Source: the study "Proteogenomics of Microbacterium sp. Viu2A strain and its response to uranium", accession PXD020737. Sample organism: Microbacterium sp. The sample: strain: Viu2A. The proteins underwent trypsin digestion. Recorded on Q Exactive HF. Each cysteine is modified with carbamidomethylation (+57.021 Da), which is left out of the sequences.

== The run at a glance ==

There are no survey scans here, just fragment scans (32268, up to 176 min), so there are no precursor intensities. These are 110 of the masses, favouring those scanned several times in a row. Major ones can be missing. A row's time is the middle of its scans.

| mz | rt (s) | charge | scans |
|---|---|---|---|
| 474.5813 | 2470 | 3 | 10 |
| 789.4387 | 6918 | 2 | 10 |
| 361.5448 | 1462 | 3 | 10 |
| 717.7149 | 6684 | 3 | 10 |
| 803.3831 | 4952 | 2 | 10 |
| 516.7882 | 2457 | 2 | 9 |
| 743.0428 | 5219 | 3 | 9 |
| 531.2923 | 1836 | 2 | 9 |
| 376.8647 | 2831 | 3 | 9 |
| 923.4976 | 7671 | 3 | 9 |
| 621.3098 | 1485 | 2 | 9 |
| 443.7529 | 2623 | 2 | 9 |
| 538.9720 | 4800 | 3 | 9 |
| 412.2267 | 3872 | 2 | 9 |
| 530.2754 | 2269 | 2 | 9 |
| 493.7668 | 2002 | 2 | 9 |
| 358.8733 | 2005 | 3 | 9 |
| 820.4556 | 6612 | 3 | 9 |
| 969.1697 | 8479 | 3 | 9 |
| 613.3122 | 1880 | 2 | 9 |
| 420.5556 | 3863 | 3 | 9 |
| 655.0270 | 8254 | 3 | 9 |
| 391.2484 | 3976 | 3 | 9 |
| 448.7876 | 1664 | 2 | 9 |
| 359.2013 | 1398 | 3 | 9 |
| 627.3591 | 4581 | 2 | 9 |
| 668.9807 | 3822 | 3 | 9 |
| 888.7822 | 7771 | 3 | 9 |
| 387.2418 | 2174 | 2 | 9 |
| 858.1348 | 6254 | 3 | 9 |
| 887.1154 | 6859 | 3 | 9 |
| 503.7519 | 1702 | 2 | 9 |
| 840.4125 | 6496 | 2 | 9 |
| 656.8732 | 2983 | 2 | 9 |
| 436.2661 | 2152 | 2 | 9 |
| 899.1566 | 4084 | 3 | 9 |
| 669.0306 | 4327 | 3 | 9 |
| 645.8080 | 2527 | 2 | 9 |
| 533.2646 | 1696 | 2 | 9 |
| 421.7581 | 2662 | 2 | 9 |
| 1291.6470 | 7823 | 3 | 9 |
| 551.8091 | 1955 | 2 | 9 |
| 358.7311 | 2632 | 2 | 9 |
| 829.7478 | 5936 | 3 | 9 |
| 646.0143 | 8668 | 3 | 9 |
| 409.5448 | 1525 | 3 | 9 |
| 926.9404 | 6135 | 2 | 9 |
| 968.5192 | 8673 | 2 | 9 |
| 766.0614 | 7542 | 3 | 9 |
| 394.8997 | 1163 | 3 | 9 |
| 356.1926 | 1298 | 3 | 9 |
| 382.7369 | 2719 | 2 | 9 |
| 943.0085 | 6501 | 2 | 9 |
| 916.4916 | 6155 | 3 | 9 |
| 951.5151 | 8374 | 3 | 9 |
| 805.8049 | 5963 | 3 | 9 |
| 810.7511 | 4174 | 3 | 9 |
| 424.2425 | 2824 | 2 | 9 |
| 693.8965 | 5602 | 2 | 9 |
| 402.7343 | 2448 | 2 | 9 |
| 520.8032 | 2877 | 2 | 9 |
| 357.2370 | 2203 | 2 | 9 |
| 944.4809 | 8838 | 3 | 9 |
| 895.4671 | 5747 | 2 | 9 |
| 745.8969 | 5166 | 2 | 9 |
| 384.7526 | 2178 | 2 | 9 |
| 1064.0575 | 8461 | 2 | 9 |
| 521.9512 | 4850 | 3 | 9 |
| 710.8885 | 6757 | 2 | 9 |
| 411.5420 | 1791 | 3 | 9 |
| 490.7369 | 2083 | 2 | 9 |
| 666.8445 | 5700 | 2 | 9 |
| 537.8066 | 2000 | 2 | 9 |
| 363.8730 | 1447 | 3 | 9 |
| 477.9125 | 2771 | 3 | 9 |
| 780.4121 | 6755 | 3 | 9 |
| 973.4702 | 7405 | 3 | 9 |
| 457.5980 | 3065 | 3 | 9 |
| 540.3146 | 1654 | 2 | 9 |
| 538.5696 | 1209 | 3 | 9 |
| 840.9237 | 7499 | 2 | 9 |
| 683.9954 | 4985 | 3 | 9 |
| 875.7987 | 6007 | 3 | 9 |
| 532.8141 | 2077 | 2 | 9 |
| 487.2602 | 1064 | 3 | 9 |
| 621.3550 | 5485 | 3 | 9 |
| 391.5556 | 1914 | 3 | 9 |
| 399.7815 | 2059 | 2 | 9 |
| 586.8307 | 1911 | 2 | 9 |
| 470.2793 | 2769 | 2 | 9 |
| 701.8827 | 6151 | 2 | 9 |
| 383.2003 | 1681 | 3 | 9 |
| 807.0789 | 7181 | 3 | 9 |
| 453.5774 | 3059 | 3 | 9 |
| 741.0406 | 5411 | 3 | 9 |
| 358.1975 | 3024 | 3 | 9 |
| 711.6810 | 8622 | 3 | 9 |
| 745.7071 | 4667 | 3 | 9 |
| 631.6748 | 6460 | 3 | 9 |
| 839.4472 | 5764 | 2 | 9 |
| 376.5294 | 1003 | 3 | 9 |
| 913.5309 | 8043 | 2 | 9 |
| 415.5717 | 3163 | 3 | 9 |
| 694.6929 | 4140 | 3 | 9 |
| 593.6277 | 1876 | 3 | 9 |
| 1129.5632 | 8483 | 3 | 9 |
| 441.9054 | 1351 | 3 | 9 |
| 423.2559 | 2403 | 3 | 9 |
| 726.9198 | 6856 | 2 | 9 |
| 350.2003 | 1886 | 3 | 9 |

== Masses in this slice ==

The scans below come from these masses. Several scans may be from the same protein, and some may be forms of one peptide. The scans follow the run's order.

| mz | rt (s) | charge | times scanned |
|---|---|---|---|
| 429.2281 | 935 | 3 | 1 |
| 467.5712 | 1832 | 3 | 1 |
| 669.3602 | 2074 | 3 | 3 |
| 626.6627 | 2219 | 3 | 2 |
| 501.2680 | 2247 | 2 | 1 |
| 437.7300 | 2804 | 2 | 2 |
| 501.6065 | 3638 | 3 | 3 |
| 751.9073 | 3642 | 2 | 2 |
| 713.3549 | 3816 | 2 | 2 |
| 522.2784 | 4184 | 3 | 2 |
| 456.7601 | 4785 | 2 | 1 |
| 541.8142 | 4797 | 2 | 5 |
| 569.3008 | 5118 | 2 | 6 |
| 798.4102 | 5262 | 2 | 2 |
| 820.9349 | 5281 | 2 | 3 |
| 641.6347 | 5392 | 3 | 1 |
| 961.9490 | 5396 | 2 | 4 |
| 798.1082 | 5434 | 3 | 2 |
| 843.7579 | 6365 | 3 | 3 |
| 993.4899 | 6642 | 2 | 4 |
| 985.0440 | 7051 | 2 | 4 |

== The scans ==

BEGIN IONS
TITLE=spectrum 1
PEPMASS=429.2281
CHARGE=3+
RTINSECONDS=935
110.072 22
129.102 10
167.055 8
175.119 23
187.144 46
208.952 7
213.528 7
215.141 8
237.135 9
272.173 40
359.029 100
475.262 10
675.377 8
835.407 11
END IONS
Matched peaks: Imm-H at 110.07; y1 at 175.12; a2 at 187.14; b2 at 215.14; internal VH at 237.14; y4 at 475.26; y6 at 675.38; y7 at 835.41
Peptide: TLVHCTVGKDR (prob. 0.99)
From: Tyrosine-protein phosphatase (PWF71_10345, A0AAJ5SJW3, Microbacterium maritypicum)

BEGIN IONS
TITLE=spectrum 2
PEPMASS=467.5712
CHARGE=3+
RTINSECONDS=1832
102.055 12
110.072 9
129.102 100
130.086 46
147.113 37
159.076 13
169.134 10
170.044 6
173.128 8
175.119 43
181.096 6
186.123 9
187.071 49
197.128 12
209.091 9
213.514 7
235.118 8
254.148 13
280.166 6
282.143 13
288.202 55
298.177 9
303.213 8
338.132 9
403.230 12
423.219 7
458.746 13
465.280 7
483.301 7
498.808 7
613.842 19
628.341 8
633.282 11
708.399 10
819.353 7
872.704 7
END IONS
Matched peaks: y1 at 175.12; b2 at 186.12; internal PVT-H2O at 280.17; y2 at 288.20; internal PVT at 298.18; y3 at 403.23; b5-H2O at 465.28; b5 at 483.30; y5 at 633.28; y7 at 819.35
Peptide: GKPVTVDADDDIR (prob. 0.99)
From: CBS domain-containing protein (NMQ05_15135, A0ACD4B471, Microbacterium maritypicum)

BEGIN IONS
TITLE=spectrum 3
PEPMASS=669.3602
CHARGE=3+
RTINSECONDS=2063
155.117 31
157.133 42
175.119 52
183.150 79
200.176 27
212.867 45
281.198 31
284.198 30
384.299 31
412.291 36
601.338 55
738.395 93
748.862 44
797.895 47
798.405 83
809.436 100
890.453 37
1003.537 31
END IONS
Matched peaks: y1 at 175.12; a2 at 200.18; b3-H2O at 281.20; internal VAI at 284.20; a4 at 384.30; b4 at 412.29; y5 at 601.34; y6 at 738.40; y15²⁺ at 797.90; y7 at 809.44; precursor²⁺ at 1003.54
Peptide: KVAIVGYGSQGHAHAQNLR (prob. 0.90)
From: Ketol-acid reductoisomerase (ilvC, A0ACD4B1R5, Microbacterium maritypicum)

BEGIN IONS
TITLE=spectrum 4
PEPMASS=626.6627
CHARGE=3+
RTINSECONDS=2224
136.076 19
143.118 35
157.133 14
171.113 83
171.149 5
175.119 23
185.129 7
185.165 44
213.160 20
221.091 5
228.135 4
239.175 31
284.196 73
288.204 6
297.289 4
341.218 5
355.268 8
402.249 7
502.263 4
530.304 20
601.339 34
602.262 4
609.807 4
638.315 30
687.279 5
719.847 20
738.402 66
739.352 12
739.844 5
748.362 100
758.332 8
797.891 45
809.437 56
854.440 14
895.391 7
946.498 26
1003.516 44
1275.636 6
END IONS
Against scan 3, this peptide measures about 128.09 Da lighter. Shared peaks include scan 3's y1, y5, y6, y7 and y15²⁺. Moved by the same mass: that scan's b4 to 284.20 (b3 here).
Matched peaks: Imm-Y at 136.08; a2 at 143.12; internal AI-CO at 157.13; b2 at 171.11; y1 at 175.12; internal AI at 185.13; internal IV-CO at 185.17; internal IV at 213.16; internal GY at 221.09; internal NL at 228.14; b3 at 284.20; y2 at 288.20; internal AIVG at 341.22; y3 at 402.25; y9²⁺ at 502.26; y4 at 530.30; y5 at 601.34; y11²⁺ at 609.81; y12²⁺ at 638.32; y13²⁺ at 719.85; y6 at 738.40; y14-H2O²⁺ at 739.35; y14-NH3²⁺ at 739.84; y14²⁺ at 748.36; y15²⁺ at 797.89; y7 at 809.44; y16²⁺ at 854.44; y8 at 946.50; y9 at 1003.52; y12 at 1275.64
Peptide: VAIVGYGSQGHAHAQNLR (prob. 0.99)
From: Ketol-acid reductoisomerase (ilvC, A0ACD4B1R5, Microbacterium maritypicum)

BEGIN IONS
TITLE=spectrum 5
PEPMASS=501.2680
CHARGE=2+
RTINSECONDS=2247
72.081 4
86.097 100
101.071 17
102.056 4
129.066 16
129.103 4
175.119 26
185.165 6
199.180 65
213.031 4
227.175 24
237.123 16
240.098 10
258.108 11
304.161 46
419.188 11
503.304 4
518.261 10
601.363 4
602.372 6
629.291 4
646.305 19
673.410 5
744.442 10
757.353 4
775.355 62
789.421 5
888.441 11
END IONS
Matched peaks: Imm-V at 72.08; Imm-L/I at 86.10; Imm-Q at 101.07; Imm-E at 102.06; y1 at 175.12; a2 at 199.18; b2 at 227.18; internal EQ-H2O at 240.10; internal EQ at 258.11; y2 at 304.16; y3 at 419.19; y4 at 518.26; y5-NH3 at 629.29; y6-H2O at 757.35; y6 at 775.36; y7 at 888.44
Peptide: LLEQVDER (prob. 0.99)
From: Tyrosine-protein phosphatase (PWF71_10345, A0AAJ5SJW3, Microbacterium maritypicum)

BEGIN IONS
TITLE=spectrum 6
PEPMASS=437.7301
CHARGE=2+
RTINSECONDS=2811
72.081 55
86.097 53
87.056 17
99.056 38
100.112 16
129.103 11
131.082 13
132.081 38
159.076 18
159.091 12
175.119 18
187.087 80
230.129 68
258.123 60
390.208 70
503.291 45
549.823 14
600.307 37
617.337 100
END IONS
Matched peaks: Imm-L/I at 86.10; Imm-N at 87.06; internal GT-CO at 131.08; internal GT at 159.08; Imm-W at 159.09; y1 at 175.12; a2 at 230.13; b2 at 258.12; y4 at 390.21; y5 at 503.29; y6-NH3 at 600.31; y6 at 617.34
Peptide: AWNLGTGR (prob. 0.99)
From: UDP-glucose 4-epimerase GalE (galE, A0ACD4B2G5, Microbacterium maritypicum)

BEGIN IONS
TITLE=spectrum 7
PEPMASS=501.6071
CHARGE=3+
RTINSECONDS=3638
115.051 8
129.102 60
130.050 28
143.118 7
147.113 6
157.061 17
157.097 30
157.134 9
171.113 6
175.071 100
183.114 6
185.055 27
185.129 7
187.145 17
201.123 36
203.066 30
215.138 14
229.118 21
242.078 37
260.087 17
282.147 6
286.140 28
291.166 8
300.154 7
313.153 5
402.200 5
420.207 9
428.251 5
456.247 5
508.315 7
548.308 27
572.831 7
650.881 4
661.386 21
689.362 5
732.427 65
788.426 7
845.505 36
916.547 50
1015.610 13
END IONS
Matched peaks: y1-H2O at 129.10; internal VA-CO at 143.12; y1 at 147.11; internal GV at 157.10; internal AI-CO at 157.13; internal VA at 171.11; a2 at 175.07; b2-H2O at 185.06; internal AI at 185.13; internal VE-CO at 201.12; b2 at 203.07; internal VE at 229.12; b3-H2O at 242.08; b3 at 260.09; internal EVA-H2O at 282.15; internal GVE at 286.14; y3 at 291.17; internal EVA at 300.15; y4-H2O at 402.20; y4 at 420.21; internal LKEG at 428.25; y10²⁺ at 508.32; y5 at 548.31; y11²⁺ at 572.83; y13²⁺ at 650.88; y6 at 661.39; y7 at 732.43; y8 at 845.51; y9 at 916.55; y10 at 1015.61
Peptide: DSGVEVAIALKEGSK (prob. 0.99)
From: Ketol-acid reductoisomerase (ilvC, A0ACD4B1R5, Microbacterium maritypicum)

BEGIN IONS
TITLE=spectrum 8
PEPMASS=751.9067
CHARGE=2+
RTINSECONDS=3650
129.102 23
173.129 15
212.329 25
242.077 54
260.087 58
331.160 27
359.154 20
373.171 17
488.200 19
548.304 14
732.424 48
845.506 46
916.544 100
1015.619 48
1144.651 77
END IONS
The same neutral mass as scan 7, at another charge and at about the same time. Recurring here: that scan's b3, y5, y7, y8, y9 and y10.
Matched peaks: y1-H2O at 129.10; b3-H2O at 242.08; b3 at 260.09; a4 at 331.16; b4 at 359.15; internal SGVE at 373.17; b5 at 488.20; y5 at 548.30; y7 at 732.42; y8 at 845.51; y9 at 916.54; y10 at 1015.62; y11 at 1144.65
Peptide: DSGVEVAIALKEGSK (prob. 0.99)
From: Ketol-acid reductoisomerase (ilvC, A0ACD4B1R5, Microbacterium maritypicum)

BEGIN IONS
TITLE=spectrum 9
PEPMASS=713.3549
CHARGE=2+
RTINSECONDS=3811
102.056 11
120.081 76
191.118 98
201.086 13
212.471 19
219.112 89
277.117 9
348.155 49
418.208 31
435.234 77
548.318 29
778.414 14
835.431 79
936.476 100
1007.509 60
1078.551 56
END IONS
Matched peaks: Imm-E at 102.06; Imm-F at 120.08; a2 at 191.12; internal EA at 201.09; b2 at 219.11; internal FE at 277.12; b3 at 348.16; y3-NH3 at 418.21; y3 at 435.23; y4 at 548.32; y6 at 778.41; y7 at 835.43; y8 at 936.48; y9 at 1007.51; y10 at 1078.55
Peptide: AFEAATGTEIPYR (prob. 0.99)
From: UDP-glucose 4-epimerase GalE (galE, A0ACD4B2G5, Microbacterium maritypicum)

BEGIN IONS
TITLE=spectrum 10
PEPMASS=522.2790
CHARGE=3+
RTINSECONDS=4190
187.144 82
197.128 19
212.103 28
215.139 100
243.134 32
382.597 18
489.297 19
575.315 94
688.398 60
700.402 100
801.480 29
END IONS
Matched peaks: a2 at 187.14; b2-H2O at 197.13; internal PN at 212.10; b2 at 215.14; y5 at 489.30; y7 at 700.40
Peptide: TIYSESIAPNLTAGK (prob. 0.60)
From: Ketol-acid reductoisomerase (ilvC, A0ACD4B1R5, Microbacterium maritypicum), if the peptide is right

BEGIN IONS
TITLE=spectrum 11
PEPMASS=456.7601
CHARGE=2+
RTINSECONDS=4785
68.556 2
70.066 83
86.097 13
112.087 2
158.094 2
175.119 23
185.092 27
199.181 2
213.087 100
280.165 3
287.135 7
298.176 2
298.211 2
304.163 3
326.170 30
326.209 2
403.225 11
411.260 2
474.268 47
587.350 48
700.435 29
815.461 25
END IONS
Matched peaks: Imm-P at 70.07; Imm-L/I at 86.10; Imm-R-NH3 at 112.09; y1-NH3 at 158.09; y1 at 175.12; a2 at 185.09; b2 at 213.09; y2-NH3 at 287.14; a3 at 298.18; internal IIA at 298.21; y2 at 304.16; b3 at 326.17; y3 at 403.23; y4 at 474.27; y5 at 587.35; y6 at 700.44; y7 at 815.46
Peptide: PDIIAVER (prob. 0.99)
From: Ketol-acid reductoisomerase (ilvC, A0ACD4B1R5, Microbacterium maritypicum)

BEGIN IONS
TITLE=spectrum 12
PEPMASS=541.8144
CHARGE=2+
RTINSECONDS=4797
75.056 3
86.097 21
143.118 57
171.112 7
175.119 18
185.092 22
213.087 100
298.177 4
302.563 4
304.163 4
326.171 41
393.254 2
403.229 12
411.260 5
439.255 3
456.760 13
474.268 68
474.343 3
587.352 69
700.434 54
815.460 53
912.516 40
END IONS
Compared with scan 11, this peptide measures about 170.11 Da heavier. Recurring here: scan 11's y1, y2, y3, y4, y5, y6 and y7.
Matched peaks: Imm-L/I at 86.10; a2 at 143.12; b2 at 171.11; y1 at 175.12; internal PD-CO at 185.09; internal PD at 213.09; y2 at 304.16; internal IPD at 326.17; y3 at 403.23; internal IPDI at 439.26; y8²⁺ at 456.76; y4 at 474.27; y5 at 587.35; y6 at 700.43; y7 at 815.46; y8 at 912.52
Peptide: GIPDIIAVER (prob. 0.99)
From: Ketol-acid reductoisomerase (ilvC, A0ACD4B1R5, Microbacterium maritypicum)

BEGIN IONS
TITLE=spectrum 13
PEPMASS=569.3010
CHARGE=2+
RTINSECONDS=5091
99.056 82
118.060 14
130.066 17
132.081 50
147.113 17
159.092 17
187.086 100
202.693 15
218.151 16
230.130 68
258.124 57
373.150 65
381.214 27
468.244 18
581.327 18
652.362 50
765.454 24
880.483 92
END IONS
Matched peaks: y1 at 147.11; Imm-W at 159.09; y2 at 218.15; a2 at 230.13; b2 at 258.12; b3 at 373.15; y3 at 381.21; y4 at 468.24; y5 at 581.33; y6 at 652.36; y7 at 765.45; y8 at 880.48
Peptide: AWDLALSYAK (prob. 0.99)
From: Ketol-acid reductoisomerase (ilvC, A0ACD4B1R5, Microbacterium maritypicum)

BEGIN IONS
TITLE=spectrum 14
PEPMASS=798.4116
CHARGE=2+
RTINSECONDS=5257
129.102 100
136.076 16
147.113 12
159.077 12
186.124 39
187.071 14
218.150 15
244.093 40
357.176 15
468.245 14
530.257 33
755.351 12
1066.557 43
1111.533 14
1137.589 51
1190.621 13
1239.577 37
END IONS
Compared with scan 13, this peptide measures about 458.22 Da heavier. Recurring here: scan 13's y1, y2 and y4.
Matched peaks: y1-H2O at 129.10; Imm-Y at 136.08; y1 at 147.11; a2 at 159.08; internal GK at 186.12; b2 at 187.07; y2 at 218.15; y4 at 468.25; b6 at 530.26; y9 at 1066.56; b11-NH3 at 1111.53; y10 at 1137.59
Peptide: DASGKAWDLALSYAK (prob. 0.90)
From: Ketol-acid reductoisomerase (ilvC, A0ACD4B1R5, Microbacterium maritypicum)

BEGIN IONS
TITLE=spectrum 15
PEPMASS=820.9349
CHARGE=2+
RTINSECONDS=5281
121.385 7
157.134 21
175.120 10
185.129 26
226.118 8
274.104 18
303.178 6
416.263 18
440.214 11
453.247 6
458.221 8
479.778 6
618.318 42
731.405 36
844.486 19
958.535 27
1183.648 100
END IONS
Matched peaks: a2 at 157.13; y1 at 175.12; b2 at 185.13; internal PQ at 226.12; internal TGD at 274.10; y2 at 303.18; y3 at 416.26; b5-H2O at 440.21; internal PQNL at 453.25; b5 at 458.22; y5 at 618.32; y6 at 731.41; y7 at 844.49; y8 at 958.54; y10 at 1183.65
Peptide: LATGDPQNLISDLQR (prob. 0.99)
From: PH domain-containing protein (F6W70_08480, A0AAD3X4T3, Microbacterium maritypicum)

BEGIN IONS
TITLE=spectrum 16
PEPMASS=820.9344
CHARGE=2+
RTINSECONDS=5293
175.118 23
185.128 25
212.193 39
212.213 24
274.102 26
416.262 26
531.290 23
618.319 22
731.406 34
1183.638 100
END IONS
The same precursor as scan 15 and at about the same time. Recurring here: that scan's b2, y1, y3, y5, y6 and y10.
Matched peaks: y1 at 175.12; b2 at 185.13; internal TGD at 274.10; y3 at 416.26; y4 at 531.29; y5 at 618.32; y6 at 731.41; y10 at 1183.64
Peptide: LATGDPQNLISDLQR (prob. 0.99)
From: PH domain-containing protein (F6W70_08480, A0AAD3X4T3, Microbacterium maritypicum)

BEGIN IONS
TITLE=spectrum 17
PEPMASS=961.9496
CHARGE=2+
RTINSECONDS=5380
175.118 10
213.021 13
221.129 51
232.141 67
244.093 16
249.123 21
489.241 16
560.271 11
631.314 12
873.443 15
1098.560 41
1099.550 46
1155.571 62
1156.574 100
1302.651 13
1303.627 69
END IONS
Matched peaks: y1 at 175.12; a2 at 221.13; y2 at 232.14; internal DQ at 244.09; b2 at 249.12; y5 at 489.24; y6 at 560.27; y7 at 631.31; y9 at 873.44; y11 at 1098.56; y12 at 1155.57; y13 at 1302.65
Peptide: TFEDQFGPQLEAAAADGR (prob. 0.99)
From: DsbA family protein (NMQ05_14485, A0ACD4B497, Microbacterium maritypicum)

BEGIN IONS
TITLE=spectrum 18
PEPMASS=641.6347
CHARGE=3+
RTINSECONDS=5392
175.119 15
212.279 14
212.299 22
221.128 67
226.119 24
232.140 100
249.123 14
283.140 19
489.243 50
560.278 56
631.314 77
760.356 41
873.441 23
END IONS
The same neutral mass as scan 17, in a different charge state and at about the same time. Recurring here: that scan's b2, y1, y2, y5, y6, y7 and y9.
Matched peaks: y1 at 175.12; a2 at 221.13; internal PQ at 226.12; y2 at 232.14; b2 at 249.12; internal GPQ at 283.14; y5 at 489.24; y6 at 560.28; y7 at 631.31; y8 at 760.36; y9 at 873.44
Peptide: TFEDQFGPQLEAAAADGR (prob. 0.90)
From: DsbA family protein (NMQ05_14485, A0ACD4B497, Microbacterium maritypicum)

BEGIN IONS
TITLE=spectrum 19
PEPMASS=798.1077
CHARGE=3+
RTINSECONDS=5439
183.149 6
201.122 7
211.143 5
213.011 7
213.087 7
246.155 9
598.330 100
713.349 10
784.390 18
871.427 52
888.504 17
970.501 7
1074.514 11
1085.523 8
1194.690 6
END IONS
Matched peaks: internal PL-CO at 183.15; internal LS at 201.12; internal PL at 211.14; internal DP at 213.09; y6 at 598.33; y7 at 713.35; y8 at 784.39; y9 at 871.43; y10 at 970.50; y11 at 1085.52; b11 at 1194.69
Peptide: KKPLEVLSLADLDVSADPSAAPR (prob. 0.90)
From: Electron transfer flavoprotein subunit beta (fixA, A0A4Y4BAF0, Microbacterium maritypicum)

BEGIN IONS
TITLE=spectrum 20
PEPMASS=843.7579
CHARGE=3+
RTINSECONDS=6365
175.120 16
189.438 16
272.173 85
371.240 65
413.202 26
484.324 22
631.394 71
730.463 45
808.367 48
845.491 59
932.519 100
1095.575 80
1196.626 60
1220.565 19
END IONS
Matched peaks: y1 at 175.12; y2 at 272.17; y3 at 371.24; internal PTVD at 413.20; y4 at 484.32; y5 at 631.39; y6 at 730.46; b7 at 808.37; y7 at 845.49; y8 at 932.52; y9 at 1095.58; y10 at 1196.63; b11 at 1220.57
Peptide: MKFSGEQPTVDLTYSDVFLVPR (prob. 0.99)
From: GMP reductase (guaB1, A0AAD3ZZP7, Microbacterium maritypicum)

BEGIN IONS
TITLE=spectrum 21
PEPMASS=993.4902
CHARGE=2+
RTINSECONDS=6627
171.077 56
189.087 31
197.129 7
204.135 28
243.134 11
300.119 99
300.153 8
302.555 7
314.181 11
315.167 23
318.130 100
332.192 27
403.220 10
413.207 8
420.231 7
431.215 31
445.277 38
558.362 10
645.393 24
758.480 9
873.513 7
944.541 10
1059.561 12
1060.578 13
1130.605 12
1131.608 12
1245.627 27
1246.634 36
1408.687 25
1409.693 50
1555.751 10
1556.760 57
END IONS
Matched peaks: b2-H2O at 171.08; b2 at 189.09; y2 at 204.14; internal EI at 243.13; b3-H2O at 300.12; y3-H2O at 314.18; y3-NH3 at 315.17; b3 at 318.13; y3 at 332.19; a4 at 403.22; b4-H2O at 413.21; b4 at 431.22; y4 at 445.28; y5 at 558.36; y6 at 645.39; y7 at 758.48; y8 at 873.51; y9 at 944.54; y10 at 1059.56; y11 at 1130.61; y11+i at 1131.61; y12 at 1245.63; y12+i at 1246.63; y13 at 1408.69; y14 at 1555.75
Peptide: STEIFYDADADLSLIQGK (prob. 0.99)
From: Ketol-acid reductoisomerase (ilvC, A0ACD4B1R5, Microbacterium maritypicum)

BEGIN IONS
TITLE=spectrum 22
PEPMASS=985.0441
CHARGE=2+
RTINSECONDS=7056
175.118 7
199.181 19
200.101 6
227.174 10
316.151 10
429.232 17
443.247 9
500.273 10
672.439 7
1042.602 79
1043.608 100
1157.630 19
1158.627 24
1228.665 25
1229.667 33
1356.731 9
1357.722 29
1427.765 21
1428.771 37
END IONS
Matched peaks: y1 at 175.12; a2 at 199.18; internal AQ at 200.10; b2 at 227.17; internal TDV at 316.15; internal LTDV at 429.23; b4 at 443.25; y6 at 672.44; y9 at 1042.60; y9+i at 1043.61; y10 at 1157.63; y10+i at 1158.63; y11 at 1228.67; y11+i at 1229.67; y12 at 1356.73; y13 at 1427.77
Peptide: ILTDVAQADPSWSIALLR (prob. 0.99)
From: UDP-glucose 4-epimerase GalE (galE, A0ACD4B2G5, Microbacterium maritypicum)

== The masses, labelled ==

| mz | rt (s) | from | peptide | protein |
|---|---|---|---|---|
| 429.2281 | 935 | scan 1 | TLVHCTVGKDR | Tyrosine-protein phosphatase (A0AAJ5SJW3) |
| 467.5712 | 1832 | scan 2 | GKPVTVDADDDIR | CBS domain-containing protein (A0ACD4B471) |
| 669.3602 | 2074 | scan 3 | KVAIVGYGSQGHAHAQNLR | ilvC |
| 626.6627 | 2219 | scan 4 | VAIVGYGSQGHAHAQNLR | ilvC |
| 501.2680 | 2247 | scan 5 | LLEQVDER | Tyrosine-protein phosphatase (A0AAJ5SJW3) |
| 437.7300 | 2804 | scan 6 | AWNLGTGR | galE |
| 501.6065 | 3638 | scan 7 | DSGVEVAIALKEGSK | ilvC |
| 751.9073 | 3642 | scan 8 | DSGVEVAIALKEGSK | ilvC |
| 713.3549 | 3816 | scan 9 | AFEAATGTEIPYR | galE |
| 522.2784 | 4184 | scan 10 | TIYSESIAPNLTAGK (uncertain) | ilvC, if the peptide is right |
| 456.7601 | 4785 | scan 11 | PDIIAVER | ilvC |
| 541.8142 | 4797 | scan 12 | GIPDIIAVER | ilvC |
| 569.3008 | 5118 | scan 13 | AWDLALSYAK | ilvC |
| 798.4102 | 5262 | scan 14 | DASGKAWDLALSYAK | ilvC |
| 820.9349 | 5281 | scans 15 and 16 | LATGDPQNLISDLQR | PH domain-containing protein (A0AAD3X4T3) |
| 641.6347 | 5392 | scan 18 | TFEDQFGPQLEAAAADGR | DsbA family protein (A0ACD4B497) |
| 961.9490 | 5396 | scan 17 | TFEDQFGPQLEAAAADGR | DsbA family protein (A0ACD4B497) |
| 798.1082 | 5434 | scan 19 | KKPLEVLSLADLDVSADPSAAPR | fixA |
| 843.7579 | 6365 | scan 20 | MKFSGEQPTVDLTYSDVFLVPR | guaB1 |
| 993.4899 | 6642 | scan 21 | STEIFYDADADLSLIQGK | ilvC |
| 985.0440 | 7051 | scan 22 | ILTDVAQADPSWSIALLR | galE |

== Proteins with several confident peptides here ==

- Scans 1 and 5: 2 peptides of Tyrosine-protein phosphatase (PWF71_10345, A0AAJ5SJW3, Microbacterium maritypicum). These scans cover residues 123-133 and 200-207 of its 246 residues.
- Scans 3, 4, 7, 8, 11, 12, 13, 14 and 21: 8 peptides of Ketol-acid reductoisomerase (ilvC, A0ACD4B1R5, Microbacterium maritypicum). These scans cover residues 2-53 and 147-171 of its 342 residues. Scan 10 may belong here too.
- Scans 6, 9 and 22: 3 peptides of UDP-glucose 4-epimerase GalE (galE, A0ACD4B2G5, Microbacterium maritypicum). These scans cover residues 159-176, 258-265 and 275-287 of its 338 residues.